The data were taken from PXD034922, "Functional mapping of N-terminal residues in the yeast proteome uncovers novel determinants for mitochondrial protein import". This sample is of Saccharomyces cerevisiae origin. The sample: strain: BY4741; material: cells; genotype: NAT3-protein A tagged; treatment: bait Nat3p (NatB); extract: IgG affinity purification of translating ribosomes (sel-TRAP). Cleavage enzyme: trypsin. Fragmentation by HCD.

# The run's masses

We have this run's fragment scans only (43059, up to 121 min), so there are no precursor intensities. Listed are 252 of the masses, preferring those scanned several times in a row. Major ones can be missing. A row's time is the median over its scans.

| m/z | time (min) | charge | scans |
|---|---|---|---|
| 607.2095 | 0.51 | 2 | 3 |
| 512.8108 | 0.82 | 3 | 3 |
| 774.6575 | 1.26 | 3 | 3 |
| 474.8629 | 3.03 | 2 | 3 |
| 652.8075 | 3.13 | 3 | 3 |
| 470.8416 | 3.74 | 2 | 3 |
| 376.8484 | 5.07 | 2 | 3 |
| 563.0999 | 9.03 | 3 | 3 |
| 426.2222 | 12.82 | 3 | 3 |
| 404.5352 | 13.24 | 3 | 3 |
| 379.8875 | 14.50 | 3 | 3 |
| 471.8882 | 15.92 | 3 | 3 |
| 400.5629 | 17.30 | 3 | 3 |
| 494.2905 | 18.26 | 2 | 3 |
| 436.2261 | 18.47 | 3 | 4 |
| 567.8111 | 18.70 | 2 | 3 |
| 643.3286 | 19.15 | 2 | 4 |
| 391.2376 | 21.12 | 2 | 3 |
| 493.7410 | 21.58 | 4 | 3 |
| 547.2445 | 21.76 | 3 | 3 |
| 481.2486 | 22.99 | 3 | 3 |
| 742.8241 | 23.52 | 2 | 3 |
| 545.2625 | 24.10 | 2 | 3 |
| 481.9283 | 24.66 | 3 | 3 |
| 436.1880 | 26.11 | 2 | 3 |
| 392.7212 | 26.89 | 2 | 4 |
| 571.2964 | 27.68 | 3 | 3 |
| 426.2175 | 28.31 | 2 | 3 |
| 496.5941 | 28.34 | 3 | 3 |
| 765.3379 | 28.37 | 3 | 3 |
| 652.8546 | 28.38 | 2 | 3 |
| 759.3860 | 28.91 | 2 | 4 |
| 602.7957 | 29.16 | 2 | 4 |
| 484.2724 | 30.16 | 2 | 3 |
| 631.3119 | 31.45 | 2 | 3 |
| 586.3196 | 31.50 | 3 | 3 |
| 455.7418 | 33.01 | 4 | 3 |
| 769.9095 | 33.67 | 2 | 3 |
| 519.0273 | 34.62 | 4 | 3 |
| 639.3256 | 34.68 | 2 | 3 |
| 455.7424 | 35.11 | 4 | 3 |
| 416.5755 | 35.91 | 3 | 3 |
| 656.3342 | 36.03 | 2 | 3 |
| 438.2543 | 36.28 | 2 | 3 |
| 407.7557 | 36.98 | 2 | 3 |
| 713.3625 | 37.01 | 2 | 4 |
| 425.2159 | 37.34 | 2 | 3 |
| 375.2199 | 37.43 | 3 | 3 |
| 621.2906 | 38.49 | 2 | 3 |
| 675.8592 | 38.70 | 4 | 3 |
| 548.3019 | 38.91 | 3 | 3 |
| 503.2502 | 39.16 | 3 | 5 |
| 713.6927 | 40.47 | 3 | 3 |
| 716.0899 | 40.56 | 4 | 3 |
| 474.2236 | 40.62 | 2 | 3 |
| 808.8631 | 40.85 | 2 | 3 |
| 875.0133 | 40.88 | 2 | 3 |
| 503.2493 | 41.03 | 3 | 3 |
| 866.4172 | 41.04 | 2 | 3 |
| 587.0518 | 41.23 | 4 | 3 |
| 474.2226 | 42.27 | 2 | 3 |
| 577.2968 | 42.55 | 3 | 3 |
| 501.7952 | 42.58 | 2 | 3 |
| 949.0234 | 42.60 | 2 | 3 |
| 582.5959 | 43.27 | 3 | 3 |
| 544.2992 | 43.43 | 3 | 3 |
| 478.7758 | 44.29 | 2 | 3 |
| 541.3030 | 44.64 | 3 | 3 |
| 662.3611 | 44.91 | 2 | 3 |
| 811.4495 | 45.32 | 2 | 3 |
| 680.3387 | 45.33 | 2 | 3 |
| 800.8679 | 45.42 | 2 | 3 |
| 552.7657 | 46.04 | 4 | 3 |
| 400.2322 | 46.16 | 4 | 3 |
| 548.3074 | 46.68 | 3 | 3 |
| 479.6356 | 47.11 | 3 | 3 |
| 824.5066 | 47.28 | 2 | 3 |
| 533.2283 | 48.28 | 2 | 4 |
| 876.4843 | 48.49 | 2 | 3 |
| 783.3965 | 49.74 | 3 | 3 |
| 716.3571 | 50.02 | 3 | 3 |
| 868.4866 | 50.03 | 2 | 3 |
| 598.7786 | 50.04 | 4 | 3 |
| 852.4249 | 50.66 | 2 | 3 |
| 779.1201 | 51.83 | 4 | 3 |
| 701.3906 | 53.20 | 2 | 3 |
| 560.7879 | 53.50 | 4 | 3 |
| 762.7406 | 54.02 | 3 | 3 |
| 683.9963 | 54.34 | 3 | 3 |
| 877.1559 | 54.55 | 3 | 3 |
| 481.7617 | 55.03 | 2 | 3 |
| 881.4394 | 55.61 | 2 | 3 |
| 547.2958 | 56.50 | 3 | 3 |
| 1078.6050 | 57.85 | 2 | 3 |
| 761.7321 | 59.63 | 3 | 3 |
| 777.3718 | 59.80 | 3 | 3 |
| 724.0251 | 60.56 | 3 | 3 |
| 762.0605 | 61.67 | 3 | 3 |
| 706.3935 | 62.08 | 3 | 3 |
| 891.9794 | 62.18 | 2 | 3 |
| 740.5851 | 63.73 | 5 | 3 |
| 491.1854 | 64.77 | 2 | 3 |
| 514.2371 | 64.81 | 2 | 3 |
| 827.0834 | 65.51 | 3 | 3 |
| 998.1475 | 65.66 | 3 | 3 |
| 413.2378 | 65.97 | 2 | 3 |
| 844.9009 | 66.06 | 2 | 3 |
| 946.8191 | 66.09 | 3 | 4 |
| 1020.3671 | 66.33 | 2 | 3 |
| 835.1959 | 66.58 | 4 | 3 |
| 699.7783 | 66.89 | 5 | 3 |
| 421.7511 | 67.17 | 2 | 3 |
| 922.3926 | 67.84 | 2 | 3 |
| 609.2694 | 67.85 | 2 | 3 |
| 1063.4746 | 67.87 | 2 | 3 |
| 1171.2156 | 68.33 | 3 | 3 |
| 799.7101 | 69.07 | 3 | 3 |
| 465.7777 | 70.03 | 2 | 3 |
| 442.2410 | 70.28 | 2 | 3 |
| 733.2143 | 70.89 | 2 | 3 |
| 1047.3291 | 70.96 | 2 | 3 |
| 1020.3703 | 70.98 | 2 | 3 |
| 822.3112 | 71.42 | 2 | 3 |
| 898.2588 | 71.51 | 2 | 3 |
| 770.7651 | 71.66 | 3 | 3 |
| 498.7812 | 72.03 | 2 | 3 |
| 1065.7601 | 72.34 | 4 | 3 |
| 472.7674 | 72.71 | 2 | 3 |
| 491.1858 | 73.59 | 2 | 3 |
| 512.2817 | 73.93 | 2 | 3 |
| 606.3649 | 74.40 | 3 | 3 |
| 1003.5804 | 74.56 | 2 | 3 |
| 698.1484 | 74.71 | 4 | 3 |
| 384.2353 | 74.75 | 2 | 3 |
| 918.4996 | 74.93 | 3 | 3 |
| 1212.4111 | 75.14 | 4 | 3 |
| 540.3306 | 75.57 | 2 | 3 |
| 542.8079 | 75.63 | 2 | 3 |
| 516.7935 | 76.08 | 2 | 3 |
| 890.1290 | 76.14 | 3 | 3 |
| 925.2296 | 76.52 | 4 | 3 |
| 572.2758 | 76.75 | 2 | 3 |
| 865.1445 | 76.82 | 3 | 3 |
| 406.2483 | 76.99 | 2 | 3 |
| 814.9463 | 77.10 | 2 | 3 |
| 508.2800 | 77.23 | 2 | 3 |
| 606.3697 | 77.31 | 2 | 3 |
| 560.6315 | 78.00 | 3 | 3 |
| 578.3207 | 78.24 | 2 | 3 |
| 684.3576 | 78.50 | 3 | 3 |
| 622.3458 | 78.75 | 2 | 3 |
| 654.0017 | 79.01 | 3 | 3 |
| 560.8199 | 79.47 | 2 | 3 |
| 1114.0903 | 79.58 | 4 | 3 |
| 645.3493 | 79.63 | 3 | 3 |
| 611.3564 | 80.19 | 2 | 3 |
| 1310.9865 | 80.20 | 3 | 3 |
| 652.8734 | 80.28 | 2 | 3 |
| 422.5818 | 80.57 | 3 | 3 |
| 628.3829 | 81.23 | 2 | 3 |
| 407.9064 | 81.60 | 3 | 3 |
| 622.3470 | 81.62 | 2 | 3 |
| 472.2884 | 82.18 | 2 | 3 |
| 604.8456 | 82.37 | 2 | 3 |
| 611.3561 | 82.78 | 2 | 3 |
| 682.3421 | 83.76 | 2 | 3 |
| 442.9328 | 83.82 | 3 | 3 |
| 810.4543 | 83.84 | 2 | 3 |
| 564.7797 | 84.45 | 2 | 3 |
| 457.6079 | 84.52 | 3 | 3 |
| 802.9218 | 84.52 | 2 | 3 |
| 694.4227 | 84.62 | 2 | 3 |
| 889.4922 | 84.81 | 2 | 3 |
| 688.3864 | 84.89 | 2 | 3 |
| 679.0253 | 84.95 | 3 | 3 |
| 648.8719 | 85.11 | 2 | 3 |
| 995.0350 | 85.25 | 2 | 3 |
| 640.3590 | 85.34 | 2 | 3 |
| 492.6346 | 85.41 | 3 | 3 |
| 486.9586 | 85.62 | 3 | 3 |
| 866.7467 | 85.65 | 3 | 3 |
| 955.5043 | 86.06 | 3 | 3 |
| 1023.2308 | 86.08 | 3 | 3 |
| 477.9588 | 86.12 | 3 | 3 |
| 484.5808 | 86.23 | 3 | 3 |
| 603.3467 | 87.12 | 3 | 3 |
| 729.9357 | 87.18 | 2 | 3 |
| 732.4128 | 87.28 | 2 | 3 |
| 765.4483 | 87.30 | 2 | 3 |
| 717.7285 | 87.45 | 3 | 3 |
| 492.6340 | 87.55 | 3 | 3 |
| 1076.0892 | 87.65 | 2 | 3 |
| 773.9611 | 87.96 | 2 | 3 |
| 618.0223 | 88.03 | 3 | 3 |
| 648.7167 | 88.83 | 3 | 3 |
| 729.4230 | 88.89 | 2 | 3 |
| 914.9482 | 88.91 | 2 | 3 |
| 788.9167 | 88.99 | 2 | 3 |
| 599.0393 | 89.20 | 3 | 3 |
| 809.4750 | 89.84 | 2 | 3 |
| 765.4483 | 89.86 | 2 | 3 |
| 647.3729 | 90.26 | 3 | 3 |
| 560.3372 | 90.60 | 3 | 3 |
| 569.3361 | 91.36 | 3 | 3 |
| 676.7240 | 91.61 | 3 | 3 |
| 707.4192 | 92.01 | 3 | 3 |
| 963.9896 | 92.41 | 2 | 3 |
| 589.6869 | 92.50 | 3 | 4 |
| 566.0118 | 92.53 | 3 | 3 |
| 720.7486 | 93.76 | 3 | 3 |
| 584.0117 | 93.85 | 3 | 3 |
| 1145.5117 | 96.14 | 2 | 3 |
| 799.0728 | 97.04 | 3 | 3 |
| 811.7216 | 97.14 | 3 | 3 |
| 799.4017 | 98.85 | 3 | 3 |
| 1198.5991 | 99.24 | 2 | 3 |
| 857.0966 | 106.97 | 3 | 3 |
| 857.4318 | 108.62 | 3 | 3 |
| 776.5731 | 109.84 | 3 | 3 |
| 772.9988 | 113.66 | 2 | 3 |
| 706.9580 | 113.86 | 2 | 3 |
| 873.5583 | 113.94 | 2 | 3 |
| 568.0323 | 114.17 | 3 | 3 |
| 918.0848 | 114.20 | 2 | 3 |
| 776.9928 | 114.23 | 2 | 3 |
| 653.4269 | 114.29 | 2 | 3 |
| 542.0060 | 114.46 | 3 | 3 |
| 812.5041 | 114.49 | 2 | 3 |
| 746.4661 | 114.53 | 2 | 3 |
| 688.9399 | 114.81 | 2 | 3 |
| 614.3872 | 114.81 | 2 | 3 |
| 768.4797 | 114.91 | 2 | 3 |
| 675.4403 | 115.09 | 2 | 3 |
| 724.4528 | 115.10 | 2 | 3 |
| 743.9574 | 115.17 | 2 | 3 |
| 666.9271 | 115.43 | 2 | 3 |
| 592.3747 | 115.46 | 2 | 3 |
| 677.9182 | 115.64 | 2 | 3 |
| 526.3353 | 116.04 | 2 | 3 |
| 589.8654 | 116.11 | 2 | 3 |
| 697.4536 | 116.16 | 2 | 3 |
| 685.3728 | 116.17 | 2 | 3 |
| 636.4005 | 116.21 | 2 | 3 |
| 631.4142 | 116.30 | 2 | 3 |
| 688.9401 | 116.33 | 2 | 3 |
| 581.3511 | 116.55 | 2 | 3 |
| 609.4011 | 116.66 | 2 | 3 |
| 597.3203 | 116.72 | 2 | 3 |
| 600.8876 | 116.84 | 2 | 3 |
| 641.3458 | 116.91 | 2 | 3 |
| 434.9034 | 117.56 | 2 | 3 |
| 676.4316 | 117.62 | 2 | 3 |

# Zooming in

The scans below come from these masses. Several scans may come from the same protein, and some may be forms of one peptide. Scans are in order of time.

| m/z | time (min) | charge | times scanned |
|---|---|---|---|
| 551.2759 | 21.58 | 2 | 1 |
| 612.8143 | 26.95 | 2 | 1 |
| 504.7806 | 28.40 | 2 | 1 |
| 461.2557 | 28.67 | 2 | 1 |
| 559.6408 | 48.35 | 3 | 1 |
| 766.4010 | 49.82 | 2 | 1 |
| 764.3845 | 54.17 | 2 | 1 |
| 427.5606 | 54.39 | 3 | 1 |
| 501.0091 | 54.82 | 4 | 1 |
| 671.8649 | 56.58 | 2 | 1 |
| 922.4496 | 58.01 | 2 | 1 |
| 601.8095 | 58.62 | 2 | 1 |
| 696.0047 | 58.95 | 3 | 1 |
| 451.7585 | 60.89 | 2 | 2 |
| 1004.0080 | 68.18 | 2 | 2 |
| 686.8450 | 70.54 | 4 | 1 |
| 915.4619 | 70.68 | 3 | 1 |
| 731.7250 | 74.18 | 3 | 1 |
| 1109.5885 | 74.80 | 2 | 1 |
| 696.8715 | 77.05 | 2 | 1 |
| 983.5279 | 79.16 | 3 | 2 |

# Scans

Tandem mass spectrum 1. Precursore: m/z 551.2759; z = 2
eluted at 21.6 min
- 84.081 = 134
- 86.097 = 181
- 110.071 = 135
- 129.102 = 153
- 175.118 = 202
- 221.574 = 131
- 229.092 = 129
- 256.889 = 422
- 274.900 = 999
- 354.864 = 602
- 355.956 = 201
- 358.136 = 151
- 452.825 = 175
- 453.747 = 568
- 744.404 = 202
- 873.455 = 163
Fragment ions:
86.10	imm L/I
110.07	imm H
175.12	y1
229.09	b2
358.14	b3
744.40	y6
873.46	y7
Rank 1: NNEFATLHR (very likely)
From: SEH-associated protein 4 (SEA4, P38164)

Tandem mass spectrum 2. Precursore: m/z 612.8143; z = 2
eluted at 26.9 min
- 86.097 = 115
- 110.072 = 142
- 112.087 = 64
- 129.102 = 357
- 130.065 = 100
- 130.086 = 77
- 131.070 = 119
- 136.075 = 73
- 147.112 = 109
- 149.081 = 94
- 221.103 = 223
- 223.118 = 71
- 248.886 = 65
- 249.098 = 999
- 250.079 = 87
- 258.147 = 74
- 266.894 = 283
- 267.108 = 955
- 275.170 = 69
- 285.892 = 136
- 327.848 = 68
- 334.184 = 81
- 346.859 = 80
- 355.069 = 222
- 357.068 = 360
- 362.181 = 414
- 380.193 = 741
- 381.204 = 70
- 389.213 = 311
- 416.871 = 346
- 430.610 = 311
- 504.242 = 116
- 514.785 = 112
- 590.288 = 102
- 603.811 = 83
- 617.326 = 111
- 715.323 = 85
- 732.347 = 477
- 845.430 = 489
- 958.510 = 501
Fragment ions:
86.10	imm L/I
110.07	imm H
129.10	y1-H2O
130.09	y1-NH3
147.11	y1
249.10	b2-H2O
258.15	y2-NH3
267.11	b2
275.17	y2
362.18	b3-H2O
380.19	b3
389.21	y3
504.24	y4
590.29	b5-H2O
603.81	parent-H2O++
617.33	y5
715.32	y6-NH3
732.35	y6
845.43	y7
958.51	y8
Rank 1: EHLIDIDNQK (near certain)
From: Myosin-2 (MYO2, P19524)

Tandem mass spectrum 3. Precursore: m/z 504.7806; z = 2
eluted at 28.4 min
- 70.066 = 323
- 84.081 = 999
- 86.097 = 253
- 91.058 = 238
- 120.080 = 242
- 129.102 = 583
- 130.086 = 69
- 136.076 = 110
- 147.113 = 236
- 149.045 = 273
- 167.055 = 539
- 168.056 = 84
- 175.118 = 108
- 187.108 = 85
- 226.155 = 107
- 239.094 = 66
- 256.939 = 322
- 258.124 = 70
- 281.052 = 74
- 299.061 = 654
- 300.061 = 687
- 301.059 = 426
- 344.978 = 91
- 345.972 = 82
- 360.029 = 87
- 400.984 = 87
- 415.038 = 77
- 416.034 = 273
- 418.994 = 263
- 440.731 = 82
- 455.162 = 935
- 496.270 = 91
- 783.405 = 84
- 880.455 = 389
Fragment ions:
70.07	imm P
84.08	imm K-NH3
86.10	imm L/I
120.08	imm F
129.10	y1-H2O
130.09	y1-NH3
147.11	y1
226.16	b2
440.73	y8++
496.27	parent-NH3++
783.41	y7
880.46	y8
Rank 1: KPTLGSMFK (very likely)
From: Myosin-2 (MYO2, P19524) (or a close relative)

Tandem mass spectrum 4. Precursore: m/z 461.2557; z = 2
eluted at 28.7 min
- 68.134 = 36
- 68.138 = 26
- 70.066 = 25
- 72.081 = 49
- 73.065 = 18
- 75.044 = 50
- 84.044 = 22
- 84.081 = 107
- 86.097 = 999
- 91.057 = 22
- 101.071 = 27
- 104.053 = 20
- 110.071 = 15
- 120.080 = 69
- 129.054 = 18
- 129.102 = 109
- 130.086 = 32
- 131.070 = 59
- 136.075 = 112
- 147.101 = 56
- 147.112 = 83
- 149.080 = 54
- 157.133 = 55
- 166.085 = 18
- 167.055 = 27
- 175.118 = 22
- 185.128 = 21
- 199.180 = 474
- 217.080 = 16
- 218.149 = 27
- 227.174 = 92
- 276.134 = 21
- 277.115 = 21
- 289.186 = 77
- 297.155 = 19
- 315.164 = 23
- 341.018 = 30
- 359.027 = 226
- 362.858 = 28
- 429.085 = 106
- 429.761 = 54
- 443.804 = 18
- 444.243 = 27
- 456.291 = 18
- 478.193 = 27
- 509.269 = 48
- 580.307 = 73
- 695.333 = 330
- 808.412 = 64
Fragment ions:
84.08	imm K-NH3
86.10	imm L/I
129.10	y1-H2O
130.09	y1-NH3
136.08	imm Y
147.11	y1
199.18	a2
218.15	y2
227.17	b2
289.19	y3
509.27	y5
580.31	y6
695.33	y7
808.41	y8
Rank 1: LLDAGYAAK (near certain)
From: Serine/threonine-protein phosphatase PP-Z1 (PPZ1, P26570) (or a close relative)

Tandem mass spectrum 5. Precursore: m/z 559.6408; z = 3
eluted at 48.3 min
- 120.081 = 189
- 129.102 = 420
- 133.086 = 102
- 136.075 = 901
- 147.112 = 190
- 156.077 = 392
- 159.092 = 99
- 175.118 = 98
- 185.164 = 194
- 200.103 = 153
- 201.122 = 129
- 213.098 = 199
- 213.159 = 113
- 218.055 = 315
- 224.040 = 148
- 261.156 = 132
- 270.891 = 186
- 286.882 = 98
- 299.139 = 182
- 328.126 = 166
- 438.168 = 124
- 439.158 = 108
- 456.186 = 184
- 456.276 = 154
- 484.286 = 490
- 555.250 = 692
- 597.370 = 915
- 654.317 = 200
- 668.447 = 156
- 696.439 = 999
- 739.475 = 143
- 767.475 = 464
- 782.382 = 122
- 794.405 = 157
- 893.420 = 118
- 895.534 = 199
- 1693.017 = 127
Fragment ions:
156.08	y1
185.16	internal-IV-CO
200.10	internal-AQ
213.10	y2
213.16	internal-IV
328.13	y3
438.17	y4-H2O
439.16	y4-NH3
456.19	y4
484.29	b4
555.25	y5
597.37	b5
654.32	y6
668.45	a6
696.44	b6
767.48	b7
782.38	y7
895.53	b8
Rank 1: RIVDLVAQQVVQDGH (near certain)
From: Myosin-2 (MYO2, P19524)

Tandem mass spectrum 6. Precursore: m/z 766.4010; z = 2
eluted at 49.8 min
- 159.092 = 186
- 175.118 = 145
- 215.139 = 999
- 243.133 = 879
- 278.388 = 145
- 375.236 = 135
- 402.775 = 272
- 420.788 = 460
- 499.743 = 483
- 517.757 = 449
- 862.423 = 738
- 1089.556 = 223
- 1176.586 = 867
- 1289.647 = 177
Fragment ions:
175.12	y1
215.14	a2
243.13	b2
375.24	y3
862.42	y7
1089.56	y9
1176.59	y10
1289.65	y11
Rank 1: ELISNIEQTESLR (near certain)
From: Protein MLP2 (MLP2, P40457)

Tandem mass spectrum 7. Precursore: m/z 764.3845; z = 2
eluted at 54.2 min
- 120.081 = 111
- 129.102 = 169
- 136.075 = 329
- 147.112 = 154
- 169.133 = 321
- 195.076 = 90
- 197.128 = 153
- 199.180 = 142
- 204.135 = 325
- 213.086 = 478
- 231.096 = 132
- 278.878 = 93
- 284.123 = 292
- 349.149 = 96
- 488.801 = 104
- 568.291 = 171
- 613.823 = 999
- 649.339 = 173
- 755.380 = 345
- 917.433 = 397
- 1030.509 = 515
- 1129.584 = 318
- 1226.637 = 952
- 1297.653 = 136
Fragment ions: nothing assigned
Rank 1: none found

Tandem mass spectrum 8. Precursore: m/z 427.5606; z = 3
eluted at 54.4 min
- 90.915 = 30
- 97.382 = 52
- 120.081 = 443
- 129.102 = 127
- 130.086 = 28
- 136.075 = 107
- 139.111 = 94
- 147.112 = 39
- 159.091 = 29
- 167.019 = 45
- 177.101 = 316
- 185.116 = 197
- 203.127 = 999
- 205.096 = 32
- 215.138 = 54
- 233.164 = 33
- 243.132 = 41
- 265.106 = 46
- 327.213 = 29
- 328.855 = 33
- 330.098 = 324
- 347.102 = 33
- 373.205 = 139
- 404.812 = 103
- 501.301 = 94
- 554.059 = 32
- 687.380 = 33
Fragment ions:
120.08	imm F
129.10	y1-H2O
130.09	y1-NH3
147.11	y1
159.09	imm W
177.10	a2
205.10	b2
373.21	y3
501.30	y4
687.38	y5
Rank 1: GFELFWKPEK (near certain)
From: SEH-associated protein 4 (SEA4, P38164)

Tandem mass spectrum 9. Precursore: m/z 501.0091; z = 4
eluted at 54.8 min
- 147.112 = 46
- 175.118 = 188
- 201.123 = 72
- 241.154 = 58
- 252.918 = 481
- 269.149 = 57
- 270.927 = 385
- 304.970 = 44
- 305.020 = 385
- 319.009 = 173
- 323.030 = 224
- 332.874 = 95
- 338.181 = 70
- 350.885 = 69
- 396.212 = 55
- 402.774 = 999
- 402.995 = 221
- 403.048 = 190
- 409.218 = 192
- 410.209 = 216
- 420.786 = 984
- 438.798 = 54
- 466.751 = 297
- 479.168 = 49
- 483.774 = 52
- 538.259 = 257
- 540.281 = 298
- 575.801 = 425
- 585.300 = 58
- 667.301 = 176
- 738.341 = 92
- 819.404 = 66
Fragment ions:
175.12	y1
338.18	y2
409.22	y3
410.21	b7++
466.75	b8++
538.26	y4
540.28	b9++
575.80	b10++
585.30	b5
667.30	y5
738.34	y6
819.40	b7
Rank 1: RGELEPHLFAIAEEAYR (near certain)
From: Myosin-2 (MYO2, P19524)

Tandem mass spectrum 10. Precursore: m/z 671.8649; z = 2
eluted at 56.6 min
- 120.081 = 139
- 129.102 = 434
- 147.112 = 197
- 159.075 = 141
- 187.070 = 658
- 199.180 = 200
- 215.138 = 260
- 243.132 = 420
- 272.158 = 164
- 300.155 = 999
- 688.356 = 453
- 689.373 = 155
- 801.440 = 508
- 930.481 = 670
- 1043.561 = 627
Fragment ions:
129.10	y1-H2O
147.11	y1
159.08	a2
187.07	b2
215.14	internal-IE-CO
243.13	internal-IE
272.16	a3
300.16	b3
688.36	y6
801.44	y7
930.48	y8
1043.56	y9
Rank 1: DAIIELENINAK (near certain)
From: Protein MLP2 (MLP2, P40457)

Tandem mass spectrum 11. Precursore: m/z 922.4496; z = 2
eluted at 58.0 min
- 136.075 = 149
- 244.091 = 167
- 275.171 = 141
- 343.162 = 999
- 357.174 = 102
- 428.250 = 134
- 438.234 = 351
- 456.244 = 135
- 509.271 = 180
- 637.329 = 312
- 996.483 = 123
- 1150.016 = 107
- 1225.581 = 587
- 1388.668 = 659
Fragment ions:
136.08	imm Y
244.09	internal-DQ
275.17	y3
343.16	b3
357.17	internal-DQL
428.25	a4
438.23	y4
456.24	b4
509.27	y5
637.33	y6
996.48	y9
1225.58	y11
Rank 1: VDQLYTQDMIQAYAGK (near certain)
From: Myosin-2 (MYO2, P19524)

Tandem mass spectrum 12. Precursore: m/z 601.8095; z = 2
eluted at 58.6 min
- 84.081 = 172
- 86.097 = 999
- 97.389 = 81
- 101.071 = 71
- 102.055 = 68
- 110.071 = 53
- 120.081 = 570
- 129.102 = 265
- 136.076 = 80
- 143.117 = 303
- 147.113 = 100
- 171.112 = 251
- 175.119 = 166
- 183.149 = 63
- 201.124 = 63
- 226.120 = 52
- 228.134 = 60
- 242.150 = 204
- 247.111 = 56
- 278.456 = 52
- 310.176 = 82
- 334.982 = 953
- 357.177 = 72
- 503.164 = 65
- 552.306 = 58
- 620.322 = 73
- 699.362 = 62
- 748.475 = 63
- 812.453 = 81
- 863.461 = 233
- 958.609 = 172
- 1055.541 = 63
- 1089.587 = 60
Fragment ions:
84.08	imm K-NH3
86.10	imm L/I
101.07	imm Q
102.06	imm E
120.08	imm F
129.10	y1-H2O
136.08	imm Y
147.11	y1
310.18	y2
357.18	internal-DQL
552.31	y4
699.36	y5
812.45	y6
1055.54	y8
Rank 1: FDQLFLEYK (near certain)
From: SAGA complex subunit SPT7 (SPT7, P35177)

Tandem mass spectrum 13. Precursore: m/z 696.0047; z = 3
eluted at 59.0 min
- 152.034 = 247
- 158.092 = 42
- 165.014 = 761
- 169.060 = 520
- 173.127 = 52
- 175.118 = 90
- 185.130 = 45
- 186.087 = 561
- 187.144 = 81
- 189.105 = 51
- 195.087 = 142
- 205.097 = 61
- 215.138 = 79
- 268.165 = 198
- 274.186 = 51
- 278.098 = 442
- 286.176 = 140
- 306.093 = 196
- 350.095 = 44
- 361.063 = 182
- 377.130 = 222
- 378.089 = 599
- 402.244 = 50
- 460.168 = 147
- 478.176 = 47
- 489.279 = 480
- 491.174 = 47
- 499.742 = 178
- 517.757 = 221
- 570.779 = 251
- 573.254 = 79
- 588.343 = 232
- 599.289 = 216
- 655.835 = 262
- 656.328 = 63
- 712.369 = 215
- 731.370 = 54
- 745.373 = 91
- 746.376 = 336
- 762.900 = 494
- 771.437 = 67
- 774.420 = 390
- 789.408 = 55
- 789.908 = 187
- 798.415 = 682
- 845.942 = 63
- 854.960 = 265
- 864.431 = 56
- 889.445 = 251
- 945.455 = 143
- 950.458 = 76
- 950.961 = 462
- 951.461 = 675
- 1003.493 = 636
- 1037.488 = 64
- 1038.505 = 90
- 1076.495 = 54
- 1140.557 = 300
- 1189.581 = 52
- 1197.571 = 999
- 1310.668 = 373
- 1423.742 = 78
Fragment ions: nothing assigned
Rank 1: no confident match

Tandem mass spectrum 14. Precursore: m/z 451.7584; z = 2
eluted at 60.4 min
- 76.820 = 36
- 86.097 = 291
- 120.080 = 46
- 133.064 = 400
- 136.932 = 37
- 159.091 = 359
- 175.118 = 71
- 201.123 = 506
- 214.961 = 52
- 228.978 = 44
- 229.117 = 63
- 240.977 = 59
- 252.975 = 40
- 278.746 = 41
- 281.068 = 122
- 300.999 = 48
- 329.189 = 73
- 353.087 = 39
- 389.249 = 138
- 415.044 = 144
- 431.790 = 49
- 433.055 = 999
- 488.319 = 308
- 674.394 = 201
Fragment ions:
86.10	imm L/I
159.09	imm W
175.12	y1
201.12	a2
229.12	b2
329.19	y5-NH3++
389.25	y3
488.32	y4
674.39	y5
Rank 1: DLWVTLR (near certain)
From: Protein BNI1 (BNI1, P41832)

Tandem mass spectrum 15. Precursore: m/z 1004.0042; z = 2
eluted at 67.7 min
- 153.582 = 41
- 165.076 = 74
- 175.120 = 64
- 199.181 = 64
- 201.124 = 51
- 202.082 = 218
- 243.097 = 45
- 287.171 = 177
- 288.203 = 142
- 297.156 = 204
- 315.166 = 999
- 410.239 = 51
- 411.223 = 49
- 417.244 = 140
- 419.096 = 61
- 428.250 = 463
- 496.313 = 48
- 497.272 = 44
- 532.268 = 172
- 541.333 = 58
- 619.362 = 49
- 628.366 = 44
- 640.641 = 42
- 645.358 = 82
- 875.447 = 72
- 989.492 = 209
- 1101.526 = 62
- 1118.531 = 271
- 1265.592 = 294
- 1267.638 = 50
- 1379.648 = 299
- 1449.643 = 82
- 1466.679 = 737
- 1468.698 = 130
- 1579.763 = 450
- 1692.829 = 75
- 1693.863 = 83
Fragment ions:
175.12	y1
201.12	internal-SL
202.08	b2
287.17	a3
288.20	y2
297.16	b3-H2O
315.17	b3
410.24	b4-H2O
411.22	b4-NH3
417.24	y3
428.25	b4
532.27	y4
541.33	b5
628.37	b6
645.36	y5
875.45	y7
989.49	y8
1118.53	y9
1265.59	y10
1379.65	y11
1449.64	y12-NH3
1466.68	y12
1579.76	y13
1692.83	y14
Rank 1: NSLLLSNFENTEIDEIR (near certain)
From: SEH-associated protein 4 (SEA4, P38164)

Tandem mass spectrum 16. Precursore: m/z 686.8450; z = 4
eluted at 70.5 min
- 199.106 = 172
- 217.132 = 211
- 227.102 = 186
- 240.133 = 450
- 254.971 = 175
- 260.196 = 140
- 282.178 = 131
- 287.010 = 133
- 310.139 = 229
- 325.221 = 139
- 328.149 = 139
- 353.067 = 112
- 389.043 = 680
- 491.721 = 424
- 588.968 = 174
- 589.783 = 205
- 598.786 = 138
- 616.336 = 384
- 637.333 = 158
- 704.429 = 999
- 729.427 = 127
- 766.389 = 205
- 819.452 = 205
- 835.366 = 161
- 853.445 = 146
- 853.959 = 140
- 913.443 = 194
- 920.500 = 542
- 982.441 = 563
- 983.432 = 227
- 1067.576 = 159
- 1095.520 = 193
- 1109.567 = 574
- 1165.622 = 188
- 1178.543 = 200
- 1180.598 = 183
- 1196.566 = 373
Fragment ions:
199.11	internal-TP
227.10	internal-PE
260.20	y2
328.15	b9+++
491.72	b9++
589.78	b11-H2O++
598.79	b11++
704.43	y6
766.39	y14-NH3++
819.45	y7
835.37	b8
920.50	y8
982.44	b9
1067.58	y9
1095.52	b10
1178.54	b11-H2O
1196.57	b11
Rank 1: GHEHSSSIFITPETGPFTDPFSLIK (very likely)
From: Myosin-2 (MYO2, P19524)

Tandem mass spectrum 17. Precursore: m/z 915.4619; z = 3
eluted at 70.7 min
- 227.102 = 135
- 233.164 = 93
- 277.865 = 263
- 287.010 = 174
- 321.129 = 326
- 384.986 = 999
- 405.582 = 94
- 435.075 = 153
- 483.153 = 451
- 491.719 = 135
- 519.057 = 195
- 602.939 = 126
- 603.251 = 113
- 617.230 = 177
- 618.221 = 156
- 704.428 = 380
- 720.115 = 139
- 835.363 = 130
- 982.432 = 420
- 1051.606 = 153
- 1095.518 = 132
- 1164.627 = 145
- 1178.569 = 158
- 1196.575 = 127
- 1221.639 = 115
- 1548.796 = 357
Same neutral mass as scan 16, at another charge and at about the same time. Recurring here: that scan's b8, b9, b9++, b10, b11 and y6.
Fragment ions:
491.72	b9++
617.23	b6-H2O
704.43	y6
835.36	b8
982.43	b9
1095.52	b10
1164.63	y10
1178.57	b11-H2O
1196.58	b11
1221.64	y11
1548.80	y14
Rank 1: GHEHSSSIFITPETGPFTDPFSLIK (very likely)
From: Myosin-2 (MYO2, P19524)

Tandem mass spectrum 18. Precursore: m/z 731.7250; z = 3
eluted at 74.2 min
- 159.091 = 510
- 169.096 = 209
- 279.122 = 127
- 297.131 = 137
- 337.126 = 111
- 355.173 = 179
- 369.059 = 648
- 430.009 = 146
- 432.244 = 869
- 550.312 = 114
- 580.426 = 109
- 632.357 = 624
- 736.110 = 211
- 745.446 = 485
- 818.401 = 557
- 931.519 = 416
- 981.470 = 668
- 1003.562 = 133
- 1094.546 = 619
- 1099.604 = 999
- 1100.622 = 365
Fragment ions:
159.09	imm W
169.10	internal-PA
355.17	internal-PAW
432.24	y4
550.31	y10++
632.36	y6
745.45	y7
818.40	b7
931.52	y8
981.47	b8
1094.55	b9
1099.60	y10
Rank 1: KFDQVEAYIPAWLSLPSTK (very likely)
From: Myosin-2 (MYO2, P19524)

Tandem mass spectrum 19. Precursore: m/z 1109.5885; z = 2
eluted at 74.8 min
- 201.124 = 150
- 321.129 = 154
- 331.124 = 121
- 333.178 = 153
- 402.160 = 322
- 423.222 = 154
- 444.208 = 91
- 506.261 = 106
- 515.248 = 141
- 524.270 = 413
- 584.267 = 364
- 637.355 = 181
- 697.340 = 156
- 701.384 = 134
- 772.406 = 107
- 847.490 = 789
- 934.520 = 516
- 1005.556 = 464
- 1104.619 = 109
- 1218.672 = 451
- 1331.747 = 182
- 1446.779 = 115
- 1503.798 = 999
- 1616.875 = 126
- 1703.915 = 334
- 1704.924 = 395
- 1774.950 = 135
Fragment ions:
201.12	b2
331.12	internal-SDQ
402.16	internal-SDQA
423.22	y3
444.21	b4
506.26	y4-H2O
515.25	b5
524.27	y4
584.27	b6-H2O
637.36	y5
697.34	b7-H2O
701.38	internal-PLLTFE
847.49	y7
934.52	y8
1005.56	y9
1104.62	y10
1218.67	y11
1331.75	y12
1446.78	y13
1503.80	y14
1616.88	y15
1703.92	y16
1704.92	y16 M+1
1774.95	y17
Rank 1: LSDQASLGDLNVASPLLTFEK (near certain)
From: SEH-associated protein 4 (SEA4, P38164)

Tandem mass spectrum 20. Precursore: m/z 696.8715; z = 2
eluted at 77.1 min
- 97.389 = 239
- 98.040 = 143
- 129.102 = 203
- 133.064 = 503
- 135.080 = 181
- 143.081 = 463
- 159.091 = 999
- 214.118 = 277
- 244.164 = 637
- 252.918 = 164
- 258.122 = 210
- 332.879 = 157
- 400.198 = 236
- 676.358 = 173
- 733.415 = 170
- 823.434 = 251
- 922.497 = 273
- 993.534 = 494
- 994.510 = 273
Fragment ions:
129.10	y1-H2O
143.08	b2
159.09	imm W
214.12	b3
244.16	y2
258.12	internal-AW
400.20	b4
676.36	y6
823.43	y7
922.50	y8
993.53	y9
Rank 1: AAAWAVFFGDIPK (near certain)
From: SEH-associated protein 4 (SEA4, P38164)

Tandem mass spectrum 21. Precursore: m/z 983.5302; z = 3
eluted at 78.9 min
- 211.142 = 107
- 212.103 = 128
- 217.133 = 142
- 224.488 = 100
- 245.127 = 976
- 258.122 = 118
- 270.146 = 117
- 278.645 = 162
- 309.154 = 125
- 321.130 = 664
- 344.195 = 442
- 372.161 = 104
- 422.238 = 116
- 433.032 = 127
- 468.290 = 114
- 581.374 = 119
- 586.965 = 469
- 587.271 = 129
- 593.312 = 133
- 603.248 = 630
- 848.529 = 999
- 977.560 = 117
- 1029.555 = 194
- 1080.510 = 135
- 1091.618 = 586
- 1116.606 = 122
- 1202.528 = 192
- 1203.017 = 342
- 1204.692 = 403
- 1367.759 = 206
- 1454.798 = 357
Fragment ions:
212.10	b2
309.15	b3
422.24	b4
468.29	y4
581.37	y5
848.53	y8
977.56	y9
1080.51	b10
1091.62	y10
1204.69	y11
1367.76	y12
1454.80	y13
Rank 1: NPPILEATEDLTSLSYLNEPAVLHAIK (very likely)
From: Myosin-2 (MYO2, P19524)

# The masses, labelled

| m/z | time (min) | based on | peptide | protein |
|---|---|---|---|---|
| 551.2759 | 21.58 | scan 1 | NNEFATLHR | SEA4 |
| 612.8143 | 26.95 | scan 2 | EHLIDIDNQK | MYO2 |
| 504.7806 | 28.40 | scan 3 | KPTLGSMFK | MYO2 (or a close relative) |
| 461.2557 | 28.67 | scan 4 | LLDAGYAAK | PPZ1 (or a close relative) |
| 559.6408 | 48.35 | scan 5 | RIVDLVAQQVVQDGH | MYO2 |
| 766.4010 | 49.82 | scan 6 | ELISNIEQTESLR | MLP2 |
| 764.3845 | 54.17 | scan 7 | unknown | - |
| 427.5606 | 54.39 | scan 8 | GFELFWKPEK | SEA4 |
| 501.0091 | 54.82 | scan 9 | RGELEPHLFAIAEEAYR | MYO2 |
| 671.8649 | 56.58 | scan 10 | DAIIELENINAK | MLP2 |
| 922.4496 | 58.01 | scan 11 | VDQLYTQDMIQAYAGK | MYO2 |
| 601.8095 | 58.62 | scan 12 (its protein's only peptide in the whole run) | FDQLFLEYK | SPT7 (rests on one peptide) |
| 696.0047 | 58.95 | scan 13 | unknown | - |
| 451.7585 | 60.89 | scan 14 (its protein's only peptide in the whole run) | DLWVTLR | BNI1 (rests on one peptide) |
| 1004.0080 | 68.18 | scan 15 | NSLLLSNFENTEIDEIR | SEA4 |
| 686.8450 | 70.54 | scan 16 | GHEHSSSIFITPETGPFTDPFSLIK | MYO2 |
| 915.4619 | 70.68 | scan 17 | GHEHSSSIFITPETGPFTDPFSLIK | MYO2 |
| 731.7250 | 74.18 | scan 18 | KFDQVEAYIPAWLSLPSTK | MYO2 |
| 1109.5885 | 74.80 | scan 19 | LSDQASLGDLNVASPLLTFEK | SEA4 |
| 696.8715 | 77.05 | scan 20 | AAAWAVFFGDIPK | SEA4 |
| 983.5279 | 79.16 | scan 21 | NPPILEATEDLTSLSYLNEPAVLHAIK | MYO2 |

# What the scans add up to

- Scans 1, 8, 15, 19 and 20: 5 peptides of SEH-associated protein 4 (SEA4, P38164). These scans cover residues 271-291, 314-322, 411-427, 492-501 and 665-677 of its 1038 residues.
- Scans 2, 3, 5, 9, 11, 16, 17, 18 and 21: 8 peptides of Myosin-2 (MYO2, P19524). These scans cover residues 65-91, 116-131, 133-149, 640-648, 991-1000, 1514-1538 and 1541-1574 of its 1574 residues. 1 of the peptides could also come from a close relative.
- Scans 6 and 10: 2 peptides of Protein MLP2 (MLP2, P40457). These scans cover residues 564-575 and 1063-1075 of its 1679 residues.